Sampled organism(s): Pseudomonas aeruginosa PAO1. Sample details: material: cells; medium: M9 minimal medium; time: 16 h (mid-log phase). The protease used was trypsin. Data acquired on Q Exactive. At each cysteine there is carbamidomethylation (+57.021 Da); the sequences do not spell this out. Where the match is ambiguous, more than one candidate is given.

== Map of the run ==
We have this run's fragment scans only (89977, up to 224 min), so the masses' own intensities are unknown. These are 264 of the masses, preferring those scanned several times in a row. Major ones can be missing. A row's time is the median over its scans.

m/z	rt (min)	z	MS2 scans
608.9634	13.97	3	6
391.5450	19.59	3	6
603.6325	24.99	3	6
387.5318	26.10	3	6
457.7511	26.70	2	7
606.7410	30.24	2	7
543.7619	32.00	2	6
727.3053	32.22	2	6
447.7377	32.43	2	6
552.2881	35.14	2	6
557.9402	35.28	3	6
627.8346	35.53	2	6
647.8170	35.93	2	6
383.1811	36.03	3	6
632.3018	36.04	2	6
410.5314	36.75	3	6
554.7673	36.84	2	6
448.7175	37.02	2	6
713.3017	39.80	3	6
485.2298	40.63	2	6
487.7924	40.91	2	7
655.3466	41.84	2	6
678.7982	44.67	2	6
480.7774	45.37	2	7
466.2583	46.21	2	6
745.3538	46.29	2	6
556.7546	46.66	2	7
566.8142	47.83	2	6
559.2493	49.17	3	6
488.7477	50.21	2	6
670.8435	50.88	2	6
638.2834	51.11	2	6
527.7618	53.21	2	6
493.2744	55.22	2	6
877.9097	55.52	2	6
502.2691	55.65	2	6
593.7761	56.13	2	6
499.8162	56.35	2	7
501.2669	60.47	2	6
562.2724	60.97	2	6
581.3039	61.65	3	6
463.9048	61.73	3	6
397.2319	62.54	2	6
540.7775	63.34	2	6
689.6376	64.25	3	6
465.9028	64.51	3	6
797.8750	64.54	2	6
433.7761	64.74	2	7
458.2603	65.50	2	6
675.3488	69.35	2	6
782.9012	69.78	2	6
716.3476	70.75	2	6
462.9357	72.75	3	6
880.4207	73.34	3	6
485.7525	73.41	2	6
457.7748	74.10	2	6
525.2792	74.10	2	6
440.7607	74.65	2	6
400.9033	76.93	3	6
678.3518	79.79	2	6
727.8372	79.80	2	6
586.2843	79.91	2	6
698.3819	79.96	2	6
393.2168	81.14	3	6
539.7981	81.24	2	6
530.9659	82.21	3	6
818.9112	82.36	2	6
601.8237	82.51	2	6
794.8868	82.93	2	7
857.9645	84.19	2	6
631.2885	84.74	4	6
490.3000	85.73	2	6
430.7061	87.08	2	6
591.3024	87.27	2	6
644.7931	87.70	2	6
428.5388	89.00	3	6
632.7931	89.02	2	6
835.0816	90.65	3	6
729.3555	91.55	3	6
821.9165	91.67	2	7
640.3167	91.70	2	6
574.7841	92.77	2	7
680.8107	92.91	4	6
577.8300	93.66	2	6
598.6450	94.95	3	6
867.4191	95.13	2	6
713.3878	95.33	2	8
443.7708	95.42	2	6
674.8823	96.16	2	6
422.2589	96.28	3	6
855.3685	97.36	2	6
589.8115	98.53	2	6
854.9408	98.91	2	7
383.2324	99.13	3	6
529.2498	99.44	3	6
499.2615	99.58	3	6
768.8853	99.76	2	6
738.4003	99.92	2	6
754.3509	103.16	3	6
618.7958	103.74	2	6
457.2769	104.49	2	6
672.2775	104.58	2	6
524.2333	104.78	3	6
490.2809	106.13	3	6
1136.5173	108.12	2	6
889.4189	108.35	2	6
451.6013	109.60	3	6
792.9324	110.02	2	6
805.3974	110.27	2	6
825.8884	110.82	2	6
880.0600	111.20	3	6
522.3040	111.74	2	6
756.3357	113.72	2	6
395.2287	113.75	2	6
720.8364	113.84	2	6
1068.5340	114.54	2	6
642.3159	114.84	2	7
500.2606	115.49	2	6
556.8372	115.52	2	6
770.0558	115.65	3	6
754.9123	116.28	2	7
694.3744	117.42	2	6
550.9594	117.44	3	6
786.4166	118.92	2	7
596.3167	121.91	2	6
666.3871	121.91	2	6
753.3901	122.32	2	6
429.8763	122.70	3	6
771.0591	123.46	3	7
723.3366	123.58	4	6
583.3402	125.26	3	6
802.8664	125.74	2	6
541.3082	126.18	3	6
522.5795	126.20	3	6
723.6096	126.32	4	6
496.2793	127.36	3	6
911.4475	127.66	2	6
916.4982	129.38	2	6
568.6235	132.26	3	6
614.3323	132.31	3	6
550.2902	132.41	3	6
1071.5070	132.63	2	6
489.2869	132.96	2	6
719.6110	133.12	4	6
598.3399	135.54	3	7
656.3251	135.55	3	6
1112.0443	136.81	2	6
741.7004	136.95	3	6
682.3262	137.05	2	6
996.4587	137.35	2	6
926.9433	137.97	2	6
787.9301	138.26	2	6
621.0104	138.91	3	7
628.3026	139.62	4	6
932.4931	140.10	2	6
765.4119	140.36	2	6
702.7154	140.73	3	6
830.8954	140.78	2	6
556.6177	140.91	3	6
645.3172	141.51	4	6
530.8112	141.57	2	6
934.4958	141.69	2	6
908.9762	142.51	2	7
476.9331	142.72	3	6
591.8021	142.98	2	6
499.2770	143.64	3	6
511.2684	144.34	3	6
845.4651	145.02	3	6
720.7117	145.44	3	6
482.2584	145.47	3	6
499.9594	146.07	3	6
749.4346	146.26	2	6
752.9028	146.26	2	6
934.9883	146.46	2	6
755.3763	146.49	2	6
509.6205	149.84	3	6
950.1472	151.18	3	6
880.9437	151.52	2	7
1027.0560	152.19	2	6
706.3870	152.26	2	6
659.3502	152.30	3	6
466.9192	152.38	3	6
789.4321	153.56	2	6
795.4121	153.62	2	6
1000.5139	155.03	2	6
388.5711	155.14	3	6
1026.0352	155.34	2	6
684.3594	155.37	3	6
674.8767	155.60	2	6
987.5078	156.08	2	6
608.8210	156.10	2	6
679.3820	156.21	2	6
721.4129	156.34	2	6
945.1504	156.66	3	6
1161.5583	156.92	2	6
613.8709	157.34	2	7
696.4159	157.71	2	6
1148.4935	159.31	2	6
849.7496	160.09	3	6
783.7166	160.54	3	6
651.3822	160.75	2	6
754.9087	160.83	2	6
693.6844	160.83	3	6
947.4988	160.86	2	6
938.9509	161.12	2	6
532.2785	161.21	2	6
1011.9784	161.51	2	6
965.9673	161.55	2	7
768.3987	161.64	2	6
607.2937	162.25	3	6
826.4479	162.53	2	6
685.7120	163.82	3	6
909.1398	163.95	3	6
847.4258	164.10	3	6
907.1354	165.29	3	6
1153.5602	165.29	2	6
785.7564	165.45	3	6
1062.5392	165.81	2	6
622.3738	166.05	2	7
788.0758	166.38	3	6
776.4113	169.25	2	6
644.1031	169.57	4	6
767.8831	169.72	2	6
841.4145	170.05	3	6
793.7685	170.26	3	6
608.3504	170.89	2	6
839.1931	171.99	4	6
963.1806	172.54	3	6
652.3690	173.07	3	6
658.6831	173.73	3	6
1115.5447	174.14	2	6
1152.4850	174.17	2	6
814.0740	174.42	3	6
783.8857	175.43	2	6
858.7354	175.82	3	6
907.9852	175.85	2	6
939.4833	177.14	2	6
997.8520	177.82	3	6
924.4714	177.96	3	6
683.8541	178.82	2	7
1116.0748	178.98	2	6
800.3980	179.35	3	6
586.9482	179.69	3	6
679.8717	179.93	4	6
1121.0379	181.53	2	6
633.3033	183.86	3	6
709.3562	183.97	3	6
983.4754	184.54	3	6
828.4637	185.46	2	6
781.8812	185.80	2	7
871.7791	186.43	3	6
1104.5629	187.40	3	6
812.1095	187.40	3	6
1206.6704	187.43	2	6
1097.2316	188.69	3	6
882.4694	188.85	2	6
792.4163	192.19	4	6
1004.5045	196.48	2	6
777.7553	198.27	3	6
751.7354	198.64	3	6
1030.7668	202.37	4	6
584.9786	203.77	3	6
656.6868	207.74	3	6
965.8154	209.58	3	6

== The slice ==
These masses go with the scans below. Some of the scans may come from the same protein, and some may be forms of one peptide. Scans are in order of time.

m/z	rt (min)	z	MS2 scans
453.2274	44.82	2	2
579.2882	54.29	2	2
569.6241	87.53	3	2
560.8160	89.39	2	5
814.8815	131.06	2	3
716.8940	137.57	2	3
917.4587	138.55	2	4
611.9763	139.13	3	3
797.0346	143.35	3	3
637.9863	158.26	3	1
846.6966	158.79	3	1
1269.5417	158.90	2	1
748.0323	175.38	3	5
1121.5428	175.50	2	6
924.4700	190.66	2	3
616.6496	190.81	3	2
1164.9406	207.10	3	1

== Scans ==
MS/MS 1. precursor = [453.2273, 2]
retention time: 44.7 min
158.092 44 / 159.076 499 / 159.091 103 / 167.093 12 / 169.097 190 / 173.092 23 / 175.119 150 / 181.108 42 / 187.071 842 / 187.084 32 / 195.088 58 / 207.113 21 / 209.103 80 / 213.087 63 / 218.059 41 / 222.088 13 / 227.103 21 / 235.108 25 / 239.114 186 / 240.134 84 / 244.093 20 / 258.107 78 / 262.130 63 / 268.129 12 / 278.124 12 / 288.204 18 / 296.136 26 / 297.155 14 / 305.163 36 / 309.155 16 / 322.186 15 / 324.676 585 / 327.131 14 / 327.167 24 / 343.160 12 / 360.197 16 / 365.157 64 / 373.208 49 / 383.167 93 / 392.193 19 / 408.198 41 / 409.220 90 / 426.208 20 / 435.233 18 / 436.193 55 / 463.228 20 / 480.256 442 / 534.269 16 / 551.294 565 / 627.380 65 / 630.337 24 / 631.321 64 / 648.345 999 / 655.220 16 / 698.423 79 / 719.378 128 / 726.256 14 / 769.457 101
Peptide candidates:
- DAAPAASFR, 0.99
Assignments: 158.092 is y1-NH3; 159.076 is a2; 169.097 is internal-AP; 175.119 is y1; 187.071 is b2; 207.113 is internal-SF-CO; 235.108 is internal-SF; 240.134 is internal-AAP; 258.107 is b3; 305.163 is y2-NH3; 322.186 is y2; 324.676 is y6++; 327.167 is internal-PAAS; 360.197 is y7++; 392.193 is y3-NH3; 409.220 is y3; 463.228 is y4-NH3; 480.256 is y4; 534.269 is y5-NH3; 551.294 is y5; 630.337 is y6-H2O; 631.321 is y6-NH3; 648.345 is y6; 719.378 is y7

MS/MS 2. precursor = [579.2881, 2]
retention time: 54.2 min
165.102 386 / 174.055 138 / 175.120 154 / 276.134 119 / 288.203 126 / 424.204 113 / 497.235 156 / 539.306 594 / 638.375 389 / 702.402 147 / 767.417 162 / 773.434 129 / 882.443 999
Peptide candidates:
- FQDEVGGHLR, 0.99
Assignments: 175.120 is y1; 276.134 is b2; 288.203 is y2; 539.306 is y5; 638.375 is y6; 767.417 is y7; 882.443 is y8

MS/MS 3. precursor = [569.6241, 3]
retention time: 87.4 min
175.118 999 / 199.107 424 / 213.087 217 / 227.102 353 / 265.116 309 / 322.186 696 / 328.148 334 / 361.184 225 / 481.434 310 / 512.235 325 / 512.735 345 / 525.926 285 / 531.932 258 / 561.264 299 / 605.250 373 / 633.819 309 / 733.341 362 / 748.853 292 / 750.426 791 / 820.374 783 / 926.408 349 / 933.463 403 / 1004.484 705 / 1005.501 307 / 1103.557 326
Peptide candidates:
- IPETYVALSKEDADR, 0.99
Assignments: 175.118 is y1; 199.107 is internal-PE-CO; 227.102 is internal-PE; 265.116 is internal-TY; 328.148 is internal-PET; 361.184 is y3; 605.250 is y5; 633.819 is y11++; 733.341 is y6; 748.853 is y13++; 820.374 is y7; 933.463 is y8; 1004.484 is y9; 1103.557 is y10

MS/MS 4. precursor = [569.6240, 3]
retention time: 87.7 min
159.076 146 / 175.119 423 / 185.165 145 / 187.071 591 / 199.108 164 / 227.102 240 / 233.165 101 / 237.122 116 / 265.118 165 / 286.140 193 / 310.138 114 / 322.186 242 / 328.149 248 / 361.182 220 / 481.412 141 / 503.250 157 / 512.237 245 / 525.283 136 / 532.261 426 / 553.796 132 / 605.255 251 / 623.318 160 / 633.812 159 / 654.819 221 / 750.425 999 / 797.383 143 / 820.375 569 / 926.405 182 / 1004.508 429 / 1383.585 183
Same precursor as scan 3 and at about the same time. Shared peaks include scan 3's y1, y3, y5, y7 and y11++.
Peptide candidates:
- IPETYVALSKEDADR, 0.99
Assignments: 175.119 is y1; 310.138 is internal-PET-H2O; 328.149 is internal-PET; 361.182 is y3; 605.255 is y5; 633.812 is y11++; 797.383 is y14++; 820.375 is y7; 1004.508 is y9

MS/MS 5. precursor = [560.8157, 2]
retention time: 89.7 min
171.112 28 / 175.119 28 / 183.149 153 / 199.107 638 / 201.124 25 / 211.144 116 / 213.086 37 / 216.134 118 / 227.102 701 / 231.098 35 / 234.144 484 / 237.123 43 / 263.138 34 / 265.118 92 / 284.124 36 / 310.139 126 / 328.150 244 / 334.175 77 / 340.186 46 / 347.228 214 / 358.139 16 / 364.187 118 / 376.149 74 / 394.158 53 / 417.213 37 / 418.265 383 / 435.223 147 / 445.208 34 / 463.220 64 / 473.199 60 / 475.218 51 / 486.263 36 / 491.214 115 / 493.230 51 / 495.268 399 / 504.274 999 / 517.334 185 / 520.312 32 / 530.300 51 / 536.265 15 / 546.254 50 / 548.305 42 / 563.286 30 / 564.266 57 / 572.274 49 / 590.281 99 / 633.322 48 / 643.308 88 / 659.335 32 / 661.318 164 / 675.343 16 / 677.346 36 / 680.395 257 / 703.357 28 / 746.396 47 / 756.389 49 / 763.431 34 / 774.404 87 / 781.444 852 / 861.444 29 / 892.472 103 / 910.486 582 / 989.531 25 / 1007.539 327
Relative to scan 4, the neutral mass is about 586.23 Da lighter. Shifted by that mass, divided by the ion's charge: scan 4's y7 to 234.144 (y2 here), y9 to 418.265 (y4 here), y14++ to 504.274 (y9++ here).
Peptide candidates:
- IPETYVALSK, 0.99
Assignments: 171.112 is internal-VA; 183.149 is a2; 199.107 is internal-PE-CO; 201.124 is internal-LS; 211.144 is b2; 213.086 is internal-ET-H2O; 216.134 is y2-H2O; 227.102 is internal-PE; 231.098 is internal-ET; 234.144 is y2; 237.123 is internal-TY-CO; 263.138 is internal-YV; 265.118 is internal-TY; 310.139 is internal-PET-H2O; 328.150 is internal-PET; 334.175 is internal-YVA; 340.186 is b3; 347.228 is y3; 364.187 is internal-TYV; 376.149 is internal-ETY-H2O; 394.158 is internal-ETY; 418.265 is y4; 435.223 is internal-TYVA; 491.214 is internal-PETY; 493.230 is internal-ETYV; 495.268 is y9-H2O++; 504.274 is y9++; 517.334 is y5; 590.281 is internal-PETYV; 661.318 is internal-PETYVA; 680.395 is y6; 756.389 is b7-H2O; 763.431 is y7-H2O; 774.404 is b7; 781.444 is y7; 892.472 is y8-H2O; 910.486 is y8; 989.531 is y9-H2O; 1007.539 is y9

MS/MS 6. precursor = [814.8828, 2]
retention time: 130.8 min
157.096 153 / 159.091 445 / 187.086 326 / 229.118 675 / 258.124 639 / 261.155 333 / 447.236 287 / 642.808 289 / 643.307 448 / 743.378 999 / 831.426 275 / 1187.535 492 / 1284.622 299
Peptide candidates:
- AWSPGWNSPQAWNK, 0.90
Assignments: 159.091 is imm W; 258.124 is b2; 261.155 is y2; 447.236 is y3; 642.808 is y11++; 643.307 is y11++ 13C; 743.378 is y6; 1284.622 is y11

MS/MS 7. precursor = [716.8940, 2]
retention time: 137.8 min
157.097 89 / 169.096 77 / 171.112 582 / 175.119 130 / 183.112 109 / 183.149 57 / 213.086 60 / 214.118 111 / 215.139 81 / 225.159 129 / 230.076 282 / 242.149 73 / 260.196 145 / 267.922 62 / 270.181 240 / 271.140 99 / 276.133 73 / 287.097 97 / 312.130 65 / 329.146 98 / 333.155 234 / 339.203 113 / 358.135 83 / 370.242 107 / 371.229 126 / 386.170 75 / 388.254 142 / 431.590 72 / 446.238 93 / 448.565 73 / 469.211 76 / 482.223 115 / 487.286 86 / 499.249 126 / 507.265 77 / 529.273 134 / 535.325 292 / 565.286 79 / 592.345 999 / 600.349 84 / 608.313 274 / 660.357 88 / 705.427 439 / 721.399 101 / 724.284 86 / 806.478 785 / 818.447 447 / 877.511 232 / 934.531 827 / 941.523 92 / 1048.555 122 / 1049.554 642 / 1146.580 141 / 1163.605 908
Peptide candidates:
- LGVNDGATLGFQLK, 0.99
Assignments: 157.097 is internal-GV; 171.112 is b2; 214.118 is internal-VN; 215.139 is internal-TL; 230.076 is internal-ND; 242.149 is internal-QL; 260.196 is y2; 270.181 is b3; 271.140 is internal-GVN; 276.133 is internal-FQ; 287.097 is internal-NDG; 329.146 is internal-VND; 333.155 is internal-GFQ; 358.135 is internal-NDGA; 370.242 is y3-H2O; 371.229 is y3-NH3; 388.254 is y3; 446.238 is internal-LGFQ; 482.223 is b5-NH3; 499.249 is b5; 535.325 is y4; 592.345 is y5; 660.357 is y13++; 705.427 is y6; 806.478 is y7; 877.511 is y8; 934.531 is y9; 1049.554 is y10; 1146.580 is y11-NH3; 1163.605 is y11

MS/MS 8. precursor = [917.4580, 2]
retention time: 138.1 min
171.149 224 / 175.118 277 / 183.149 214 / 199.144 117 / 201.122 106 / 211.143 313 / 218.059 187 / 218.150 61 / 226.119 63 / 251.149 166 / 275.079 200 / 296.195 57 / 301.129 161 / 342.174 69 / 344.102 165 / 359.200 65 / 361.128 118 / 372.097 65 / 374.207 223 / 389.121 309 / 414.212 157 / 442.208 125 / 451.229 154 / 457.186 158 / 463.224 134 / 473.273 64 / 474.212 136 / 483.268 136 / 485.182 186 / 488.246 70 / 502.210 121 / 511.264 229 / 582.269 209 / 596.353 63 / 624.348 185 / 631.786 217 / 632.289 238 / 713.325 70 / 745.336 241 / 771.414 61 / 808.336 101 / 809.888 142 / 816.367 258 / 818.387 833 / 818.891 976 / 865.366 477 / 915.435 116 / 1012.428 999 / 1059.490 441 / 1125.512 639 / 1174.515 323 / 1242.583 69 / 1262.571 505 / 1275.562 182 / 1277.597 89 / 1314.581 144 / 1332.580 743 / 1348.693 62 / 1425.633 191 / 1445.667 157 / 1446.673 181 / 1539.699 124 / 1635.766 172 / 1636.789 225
Peptide candidates:
- VVPLYHLFGSEENSSR, 0.99
Assignments: 171.149 is a2; 175.118 is y1; 199.144 is b2; 296.195 is b3; 374.207 is internal-PLY; 414.212 is internal-LYH; 463.224 is y4; 473.273 is internal-VPLY; 511.264 is internal-PLYH; 624.348 is internal-PLYHL; 631.786 is y11++; 632.289 is y11++ 13C; 713.325 is y12++; 771.414 is internal-PLYHLF; 808.336 is y7; 818.387 is y14++; 818.891 is y14++ 13C; 865.366 is y8; 1012.428 is y9; 1125.512 is y10; 1262.571 is y11; 1425.633 is y12; 1635.766 is y14
Probable second peptide in the scan: CGGNLGTDGSVAYMFER, 2+, precursor 917.40. Ions: 218.059 is b2; 275.079 is b3; 389.121 is b4; 451.229 is y3; 582.269 is y4; 816.367 is y6; 915.435 is y7; 1059.490 is y9; 1174.515 is y10; 1275.562 is y11; 1332.580 is y12; 1445.667 is y13

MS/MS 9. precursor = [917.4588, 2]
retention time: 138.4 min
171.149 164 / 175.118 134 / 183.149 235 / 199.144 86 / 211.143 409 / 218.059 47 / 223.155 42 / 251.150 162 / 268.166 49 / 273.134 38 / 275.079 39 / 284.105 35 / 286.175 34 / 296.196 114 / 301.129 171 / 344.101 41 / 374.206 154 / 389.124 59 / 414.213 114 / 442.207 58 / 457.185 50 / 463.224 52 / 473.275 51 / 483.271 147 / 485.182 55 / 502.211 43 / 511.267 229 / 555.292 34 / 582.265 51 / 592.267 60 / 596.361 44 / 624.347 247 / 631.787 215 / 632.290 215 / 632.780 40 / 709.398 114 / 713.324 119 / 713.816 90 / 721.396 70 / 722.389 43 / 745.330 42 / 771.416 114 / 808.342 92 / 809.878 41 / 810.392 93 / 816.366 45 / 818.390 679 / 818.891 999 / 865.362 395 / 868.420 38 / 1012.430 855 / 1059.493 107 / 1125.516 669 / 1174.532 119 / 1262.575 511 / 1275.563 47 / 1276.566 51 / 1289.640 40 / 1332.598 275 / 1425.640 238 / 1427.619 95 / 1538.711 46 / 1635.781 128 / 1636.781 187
The same precursor as scan 8 and at about the same time. Recurring here: scan 8's y9, y10, y11, y11++, y12, y12++, y14 and y14++.
Peptide candidates:
- VVPLYHLFGSEENSSR, 0.99
Assignments: 171.149 is a2; 175.118 is y1; 183.149 is internal-PL-CO; 199.144 is b2; 211.143 is internal-PL; 223.155 is internal-HL-CO; 251.150 is internal-HL; 273.134 is internal-YH-CO; 296.196 is b3; 301.129 is internal-YH; 374.206 is internal-PLY; 414.213 is internal-LYH; 463.224 is y4; 473.275 is internal-VPLY; 511.267 is internal-PLYH; 592.267 is y5; 624.347 is internal-PLYHL; 631.787 is y11++; 632.290 is y11++ 13C; 709.398 is b6; 713.324 is y12++; 771.416 is internal-PLYHLF; 808.342 is y7; 809.878 is y14-NH3++; 818.390 is y14++; 818.891 is y14++ 13C; 865.362 is y8; 1012.430 is y9; 1125.516 is y10; 1262.575 is y11; 1425.640 is y12; 1538.711 is y13; 1635.781 is y14; 1636.781 is y14 13C
Probable second peptide in the scan: CGGNLGTDGSVAYMFER, 2+, precursor 917.40. Ions: 218.059 is b2; 275.079 is b3; 389.124 is b4; 582.265 is y4; 745.330 is y5; 816.366 is y6; 1059.493 is y9; 1275.563 is y11

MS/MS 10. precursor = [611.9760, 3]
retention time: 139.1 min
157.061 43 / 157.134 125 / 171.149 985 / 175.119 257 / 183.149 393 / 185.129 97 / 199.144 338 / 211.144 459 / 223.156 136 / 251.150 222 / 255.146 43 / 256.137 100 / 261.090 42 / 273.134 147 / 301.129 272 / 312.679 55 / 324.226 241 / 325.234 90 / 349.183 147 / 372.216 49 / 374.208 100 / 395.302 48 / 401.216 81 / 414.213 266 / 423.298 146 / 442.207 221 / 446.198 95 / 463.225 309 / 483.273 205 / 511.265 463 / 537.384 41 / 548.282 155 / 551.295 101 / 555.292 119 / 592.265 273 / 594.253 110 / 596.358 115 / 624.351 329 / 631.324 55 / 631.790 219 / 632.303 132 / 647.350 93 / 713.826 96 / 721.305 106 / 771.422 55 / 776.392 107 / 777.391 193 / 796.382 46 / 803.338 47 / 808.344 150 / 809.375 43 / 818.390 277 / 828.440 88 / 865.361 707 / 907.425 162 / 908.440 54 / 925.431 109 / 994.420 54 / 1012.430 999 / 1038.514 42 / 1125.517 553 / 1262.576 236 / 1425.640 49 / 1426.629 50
Same neutral mass as scan 9, at another charge. The peaks in common include scan 9's y7, y8, y9, y10, y11, y11++, y12 and y14++.
Peptide candidates:
- VVPLYHLFGSEENSSR, 0.99
Assignments: 171.149 is a2; 175.119 is y1; 183.149 is internal-PL-CO; 199.144 is b2; 211.144 is internal-PL; 223.156 is internal-HL-CO; 251.150 is internal-HL; 273.134 is internal-YH-CO; 301.129 is internal-YH; 349.183 is y3; 374.208 is internal-PLY; 414.213 is internal-LYH; 446.198 is y4-NH3; 463.225 is y4; 511.265 is internal-PLYH; 592.265 is y5; 624.351 is internal-PLYHL; 631.790 is y11++; 721.305 is y6; 771.422 is internal-PLYHLF; 808.344 is y7; 818.390 is y14++; 865.361 is y8; 994.420 is y9-H2O; 1012.430 is y9; 1125.517 is y10; 1262.576 is y11; 1425.640 is y12

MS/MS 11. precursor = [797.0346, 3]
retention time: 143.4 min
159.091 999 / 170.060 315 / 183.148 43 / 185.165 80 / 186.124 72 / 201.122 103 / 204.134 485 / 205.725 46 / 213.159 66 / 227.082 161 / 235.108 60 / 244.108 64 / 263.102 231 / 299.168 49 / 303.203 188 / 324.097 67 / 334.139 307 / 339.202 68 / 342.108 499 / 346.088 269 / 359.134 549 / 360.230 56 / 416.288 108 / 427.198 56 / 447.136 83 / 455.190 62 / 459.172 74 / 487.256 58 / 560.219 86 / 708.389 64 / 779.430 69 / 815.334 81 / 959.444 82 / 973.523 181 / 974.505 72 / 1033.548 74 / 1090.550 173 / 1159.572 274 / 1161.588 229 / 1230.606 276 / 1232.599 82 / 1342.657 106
Peptide candidates:
- WGDLTDDDLQAADGHAEYLVGK, 0.99
Assignments: 159.091 is imm W; 185.165 is internal-LV-CO; 186.124 is y2-H2O; 204.134 is y2; 213.159 is internal-LV; 244.108 is b2; 303.203 is y3; 346.088 is internal-DDD; 359.134 is b3; 416.288 is y4; 447.136 is internal-TDDD; 459.172 is internal-DDDL; 487.256 is y9++; 708.389 is y6; 779.430 is y7; 959.444 is y18++; 973.523 is y9; 1159.572 is y11; 1230.606 is y12

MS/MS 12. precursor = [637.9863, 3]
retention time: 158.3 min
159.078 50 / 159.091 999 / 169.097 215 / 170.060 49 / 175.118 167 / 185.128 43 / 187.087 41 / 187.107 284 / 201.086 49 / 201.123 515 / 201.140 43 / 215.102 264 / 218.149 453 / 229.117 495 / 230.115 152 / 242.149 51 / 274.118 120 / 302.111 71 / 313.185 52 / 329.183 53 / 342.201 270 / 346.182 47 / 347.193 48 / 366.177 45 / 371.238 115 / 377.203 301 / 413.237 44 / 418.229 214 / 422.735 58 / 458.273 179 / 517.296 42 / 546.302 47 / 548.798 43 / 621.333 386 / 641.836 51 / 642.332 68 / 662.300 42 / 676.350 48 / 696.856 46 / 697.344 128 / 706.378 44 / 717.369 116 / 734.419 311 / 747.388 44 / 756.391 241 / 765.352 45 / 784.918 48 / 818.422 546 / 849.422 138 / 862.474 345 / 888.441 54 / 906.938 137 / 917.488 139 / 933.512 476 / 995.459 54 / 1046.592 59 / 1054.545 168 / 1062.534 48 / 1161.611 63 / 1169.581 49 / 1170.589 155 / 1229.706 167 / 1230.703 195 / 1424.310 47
Peptide candidates:
- VDWTQLDHVTEAVAEAK, 0.99
Assignments: 159.091 is imm W; 187.107 is a2; 201.086 is internal-EA; 201.123 is y2-NH3; 215.102 is b2; 218.149 is y2; 229.117 is internal-LD; 242.149 is internal-QL; 274.118 is internal-DW-CO; 302.111 is internal-DW; 329.183 is y3-H2O; 347.193 is y3; 366.177 is internal-LDH; 418.229 is y4; 517.296 is y5; 641.836 is y12++; 642.332 is y12++ 13C; 696.856 is y13-H2O++; 697.344 is y13-NH3++; 717.369 is y7; 747.388 is y14-H2O++; 756.391 is y14++; 818.422 is y8; 849.422 is y15++; 906.938 is y16++; 917.488 is y9; 995.459 is b8; 1054.545 is y10; 1169.581 is y11

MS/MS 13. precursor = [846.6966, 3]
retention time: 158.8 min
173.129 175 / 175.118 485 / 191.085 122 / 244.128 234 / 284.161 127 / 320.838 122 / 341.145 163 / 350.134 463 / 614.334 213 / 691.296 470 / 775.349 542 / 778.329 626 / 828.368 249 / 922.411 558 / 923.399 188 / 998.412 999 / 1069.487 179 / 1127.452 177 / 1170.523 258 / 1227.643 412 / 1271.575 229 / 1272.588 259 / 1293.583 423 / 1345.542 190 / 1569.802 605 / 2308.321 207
Peptide candidates:
- TPQDIDSAFAFSMEGYSGSQEDR, 0.90
Assignments: 175.118 is y1; 341.145 is internal-PQD; 691.296 is y6; 778.329 is y7; 828.368 is b8; 998.412 is y9; 1127.452 is y10
Probable second peptide in the scan: GEYATTFFGWGENGR, 2+, precursor 846.37. Ions: 350.134 is b3; 775.349 is y7; 922.411 is y8; 1170.523 is y10; 1271.575 is y11

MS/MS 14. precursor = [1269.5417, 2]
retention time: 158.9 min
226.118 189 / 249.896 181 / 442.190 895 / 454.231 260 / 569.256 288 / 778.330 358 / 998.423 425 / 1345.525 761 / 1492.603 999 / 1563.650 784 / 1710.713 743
Peptide candidates:
- TPQDIDSAFAFSMEGYSGSQEDR, 0.90
Assignments: 226.118 is internal-PQ; 442.190 is b4; 454.231 is internal-PQDI; 569.256 is internal-PQDID; 778.330 is y7; 998.423 is y9; 1345.525 is y12; 1492.603 is y13; 1563.650 is y14; 1710.713 is y15

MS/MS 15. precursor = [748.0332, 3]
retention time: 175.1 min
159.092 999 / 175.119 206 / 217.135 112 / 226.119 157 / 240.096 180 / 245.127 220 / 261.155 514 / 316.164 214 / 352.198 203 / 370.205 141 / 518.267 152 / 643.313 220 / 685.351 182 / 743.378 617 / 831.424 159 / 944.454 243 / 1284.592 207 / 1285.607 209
Peptide candidates:
- QQIPFAWSPGWNSPQAWNK, 0.90
Assignments: 159.092 is imm W; 226.119 is internal-PQ; 240.096 is b2-NH3; 245.127 is internal-PF; 261.155 is y2; 316.164 is internal-PFA; 352.198 is b3-H2O; 370.205 is b3; 518.267 is y4; 685.351 is b6; 743.378 is y6; 944.454 is y8; 1284.592 is y11

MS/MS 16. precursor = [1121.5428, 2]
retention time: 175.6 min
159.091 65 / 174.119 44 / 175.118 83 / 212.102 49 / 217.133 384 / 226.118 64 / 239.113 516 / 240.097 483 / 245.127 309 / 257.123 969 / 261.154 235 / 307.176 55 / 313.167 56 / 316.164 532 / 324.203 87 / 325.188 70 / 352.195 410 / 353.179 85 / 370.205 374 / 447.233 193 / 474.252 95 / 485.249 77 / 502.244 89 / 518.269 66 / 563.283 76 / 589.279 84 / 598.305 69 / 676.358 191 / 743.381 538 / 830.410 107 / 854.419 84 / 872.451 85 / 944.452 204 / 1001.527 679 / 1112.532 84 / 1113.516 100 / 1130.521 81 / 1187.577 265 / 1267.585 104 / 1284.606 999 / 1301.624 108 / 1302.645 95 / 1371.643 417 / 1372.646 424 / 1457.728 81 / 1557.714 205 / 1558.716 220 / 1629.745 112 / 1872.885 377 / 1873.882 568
The same neutral mass as scan 15, at another charge. Shared peaks include scan 15's b3, y2, y4, y6, y8 and y11.
Peptide candidates:
- QQIPFAWSPGWNSPQAWNK, 0.99
Assignments: 159.091 is imm W; 217.133 is internal-PF-CO; 226.118 is internal-PQ; 239.113 is b2-H2O; 240.097 is b2-NH3; 245.127 is internal-PF; 257.123 is b2; 261.154 is y2; 316.164 is internal-PFA; 352.195 is b3-H2O; 353.179 is b3-NH3; 370.205 is b3; 447.233 is y3; 502.244 is internal-PFAW; 518.269 is y4; 743.381 is y6; 830.410 is y7; 854.419 is b7-NH3; 944.452 is y8; 1130.521 is y9; 1267.585 is y11-NH3; 1284.606 is y11; 1371.643 is y12; 1372.646 is y12 13C; 1557.714 is y13; 1558.716 is y13 13C; 1872.885 is y16; 1873.882 is y16 13C

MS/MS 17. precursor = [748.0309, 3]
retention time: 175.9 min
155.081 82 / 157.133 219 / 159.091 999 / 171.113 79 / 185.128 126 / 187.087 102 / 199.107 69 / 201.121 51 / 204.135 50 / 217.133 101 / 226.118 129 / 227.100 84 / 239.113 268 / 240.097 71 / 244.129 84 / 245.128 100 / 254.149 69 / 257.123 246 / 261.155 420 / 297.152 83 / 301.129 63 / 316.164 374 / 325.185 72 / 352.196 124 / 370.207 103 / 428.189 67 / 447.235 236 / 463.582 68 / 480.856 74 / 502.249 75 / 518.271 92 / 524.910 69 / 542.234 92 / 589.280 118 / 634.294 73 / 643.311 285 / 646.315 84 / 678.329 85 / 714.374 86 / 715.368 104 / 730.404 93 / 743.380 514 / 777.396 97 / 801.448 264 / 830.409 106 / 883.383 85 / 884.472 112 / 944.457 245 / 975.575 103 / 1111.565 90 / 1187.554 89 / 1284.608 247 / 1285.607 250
The same neutral mass as scan 16, in a different charge state and at about the same time. Shared peaks include that scan's b3, y2, y3, y4, y6, y7, y8 and y11.
Peptide candidates:
- QQIPFAWSPGWNSPQAWNK, 0.99
Assignments: 155.081 is internal-PG; 159.091 is imm W; 217.133 is internal-PF-CO; 226.118 is internal-PQ; 239.113 is b2-H2O; 240.097 is b2-NH3; 244.129 is y2-NH3; 245.128 is internal-PF; 257.123 is b2; 261.155 is y2; 297.152 is internal-PQA; 301.129 is internal-WN; 316.164 is internal-PFA; 352.196 is b3-H2O; 370.207 is b3; 428.189 is internal-WSPG; 447.235 is y3; 518.271 is y4; 542.234 is internal-PGWNS; 634.294 is y11-NH3++; 743.380 is y6; 830.409 is y7; 944.457 is y8; 1187.554 is y10; 1284.608 is y11; 1285.607 is y11 13C

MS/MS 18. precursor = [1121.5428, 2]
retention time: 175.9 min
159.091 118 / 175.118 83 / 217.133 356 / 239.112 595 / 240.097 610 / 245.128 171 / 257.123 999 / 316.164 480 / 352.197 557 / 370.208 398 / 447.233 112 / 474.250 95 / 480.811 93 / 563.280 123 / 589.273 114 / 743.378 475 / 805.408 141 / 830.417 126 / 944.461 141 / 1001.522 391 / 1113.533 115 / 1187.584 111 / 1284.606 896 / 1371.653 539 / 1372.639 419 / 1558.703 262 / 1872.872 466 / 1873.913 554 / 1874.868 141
The same precursor as scan 16 and at about the same time. Shared peaks include that scan's b3, y3, y6, y7, y8, y11, y12 and y16.
Peptide candidates:
- QQIPFAWSPGWNSPQAWNK, 0.90
Assignments: 159.091 is imm W; 217.133 is internal-PF-CO; 239.112 is b2-H2O; 240.097 is b2-NH3; 245.128 is internal-PF; 257.123 is b2; 316.164 is internal-PFA; 352.197 is b3-H2O; 370.208 is b3; 447.233 is y3; 589.273 is internal-PFAWS; 743.378 is y6; 830.417 is y7; 944.461 is y8; 1284.606 is y11; 1371.653 is y12; 1872.872 is y16

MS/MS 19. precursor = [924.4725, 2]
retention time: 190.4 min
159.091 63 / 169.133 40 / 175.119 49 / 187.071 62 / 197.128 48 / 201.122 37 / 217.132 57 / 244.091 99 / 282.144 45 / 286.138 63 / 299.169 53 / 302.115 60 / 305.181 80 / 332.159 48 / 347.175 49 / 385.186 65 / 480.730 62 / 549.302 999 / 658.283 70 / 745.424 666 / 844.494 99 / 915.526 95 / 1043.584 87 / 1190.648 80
Peptide candidates:
- GEGLDWFQAVPVPFSAK, 0.99
Assignments: 159.091 is imm W; 169.133 is internal-VP-CO; 187.071 is b2; 197.128 is internal-VP; 201.122 is y2-NH3; 244.091 is b3; 286.138 is internal-GLD; 299.169 is internal-QAV; 302.115 is internal-DW; 305.181 is y3; 332.159 is internal-PFS; 549.302 is y5; 658.283 is b6; 745.424 is y7; 844.494 is y8; 915.526 is y9; 1043.584 is y10; 1190.648 is y11

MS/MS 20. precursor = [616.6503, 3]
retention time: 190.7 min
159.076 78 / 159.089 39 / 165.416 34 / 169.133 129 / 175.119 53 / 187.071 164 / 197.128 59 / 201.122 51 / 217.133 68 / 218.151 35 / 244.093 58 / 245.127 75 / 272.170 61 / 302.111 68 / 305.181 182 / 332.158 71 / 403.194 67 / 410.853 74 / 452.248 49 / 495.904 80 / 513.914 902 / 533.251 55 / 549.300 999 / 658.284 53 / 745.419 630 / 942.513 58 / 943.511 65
Same neutral mass as scan 19, in a different charge state and at about the same time. Recurring here: that scan's b2, b3, b6, y3, y5 and y7.
Peptide candidates:
- GEGLDWFQAVPVPFSAK, 0.99
Assignments: 159.076 is a2; 159.089 is imm W; 169.133 is internal-VP-CO; 187.071 is b2; 197.128 is internal-VP; 201.122 is y2-NH3; 217.133 is internal-PF-CO; 218.151 is y2; 244.093 is b3; 245.127 is internal-PF; 302.111 is internal-DW; 305.181 is y3; 332.158 is internal-PFS; 403.194 is internal-PFSA; 452.248 is y4; 533.251 is internal-WFQA; 549.300 is y5; 658.284 is b6; 745.419 is y7

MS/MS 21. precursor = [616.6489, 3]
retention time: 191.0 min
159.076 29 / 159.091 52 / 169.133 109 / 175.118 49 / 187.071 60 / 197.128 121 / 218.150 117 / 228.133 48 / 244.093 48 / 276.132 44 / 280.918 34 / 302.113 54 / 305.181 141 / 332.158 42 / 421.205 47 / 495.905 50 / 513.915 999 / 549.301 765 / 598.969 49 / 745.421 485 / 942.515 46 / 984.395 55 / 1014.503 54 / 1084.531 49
Same precursor as scan 20 and at about the same time. The peaks in common include scan 20's b2, b3, y2, y3, y5 and y7.
Peptide candidates:
- GEGLDWFQAVPVPFSAK, 0.90
Assignments: 159.076 is a2; 159.091 is imm W; 169.133 is internal-VP-CO; 187.071 is b2; 197.128 is internal-VP; 218.150 is y2; 244.093 is b3; 276.132 is internal-FQ; 302.113 is internal-DW; 305.181 is y3; 332.158 is internal-PFS; 549.301 is y5; 745.421 is y7

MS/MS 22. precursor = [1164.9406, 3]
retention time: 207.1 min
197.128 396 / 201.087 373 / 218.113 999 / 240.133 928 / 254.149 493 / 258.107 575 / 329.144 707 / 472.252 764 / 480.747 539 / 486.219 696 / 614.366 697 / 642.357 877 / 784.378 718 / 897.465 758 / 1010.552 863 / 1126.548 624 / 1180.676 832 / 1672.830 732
Peptide candidates:
- IDEQLGAGLIGLPVGFAGIPAAIAGCSVEGLQEAAQ, 0.60
Assignments: 197.128 is internal-PV; 201.087 is y2-NH3; 218.113 is y2; 240.133 is internal-PAA; 254.149 is internal-PVG; 258.107 is internal-EQ; 329.144 is internal-QEA; 472.252 is internal-PVGFA; 486.219 is b4; 784.378 is b8; 897.465 is b9; 1010.552 is b10

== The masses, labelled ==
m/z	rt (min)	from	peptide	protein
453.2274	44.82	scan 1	DAAPAASFR	nuoG
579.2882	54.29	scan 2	FQDEVGGHLR	nuoG
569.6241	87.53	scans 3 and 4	IPETYVALSKEDADR	nuoG
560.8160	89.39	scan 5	IPETYVALSK	nuoG
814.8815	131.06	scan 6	AWSPGWNSPQAWNK	nuoG
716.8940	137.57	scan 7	LGVNDGATLGFQLK	nuoG
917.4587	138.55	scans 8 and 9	VVPLYHLFGSEENSSR	nuoG
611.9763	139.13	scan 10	VVPLYHLFGSEENSSR	nuoG
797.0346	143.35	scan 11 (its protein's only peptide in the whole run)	WGDLTDDDLQAADGHAEYLVGK	PA4738 (rests on one peptide)
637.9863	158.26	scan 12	VDWTQLDHVTEAVAEAK	nuoG
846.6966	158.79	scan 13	TPQDIDSAFAFSMEGYSGSQEDR	nuoG
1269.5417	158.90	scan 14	TPQDIDSAFAFSMEGYSGSQEDR	nuoG
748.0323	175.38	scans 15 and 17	QQIPFAWSPGWNSPQAWNK	nuoG
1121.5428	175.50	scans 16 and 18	QQIPFAWSPGWNSPQAWNK	nuoG
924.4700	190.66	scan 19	GEGLDWFQAVPVPFSAK	nuoG
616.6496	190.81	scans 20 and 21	GEGLDWFQAVPVPFSAK	nuoG
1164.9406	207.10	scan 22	IDEQLGAGLIGLPVGFAGIPAAIAGCSVEGLQEAAQ (uncertain)	nuoG, if the peptide is right

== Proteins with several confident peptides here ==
- Scans 1, 2, 3, 4, 5, 6, 7, 8, 9, 10, 12, 13, 14, 15, 16, 17, 18, 19, 20 and 21: 11 peptides of NADH-quinone oxidoreductase subunit G (nuoG, Q9I0J6). These scans cover residues 661-677, 685-693, 723-774, 787-803, 809-824 and 832-860 of its 905 residues. Scan 22 may belong here too.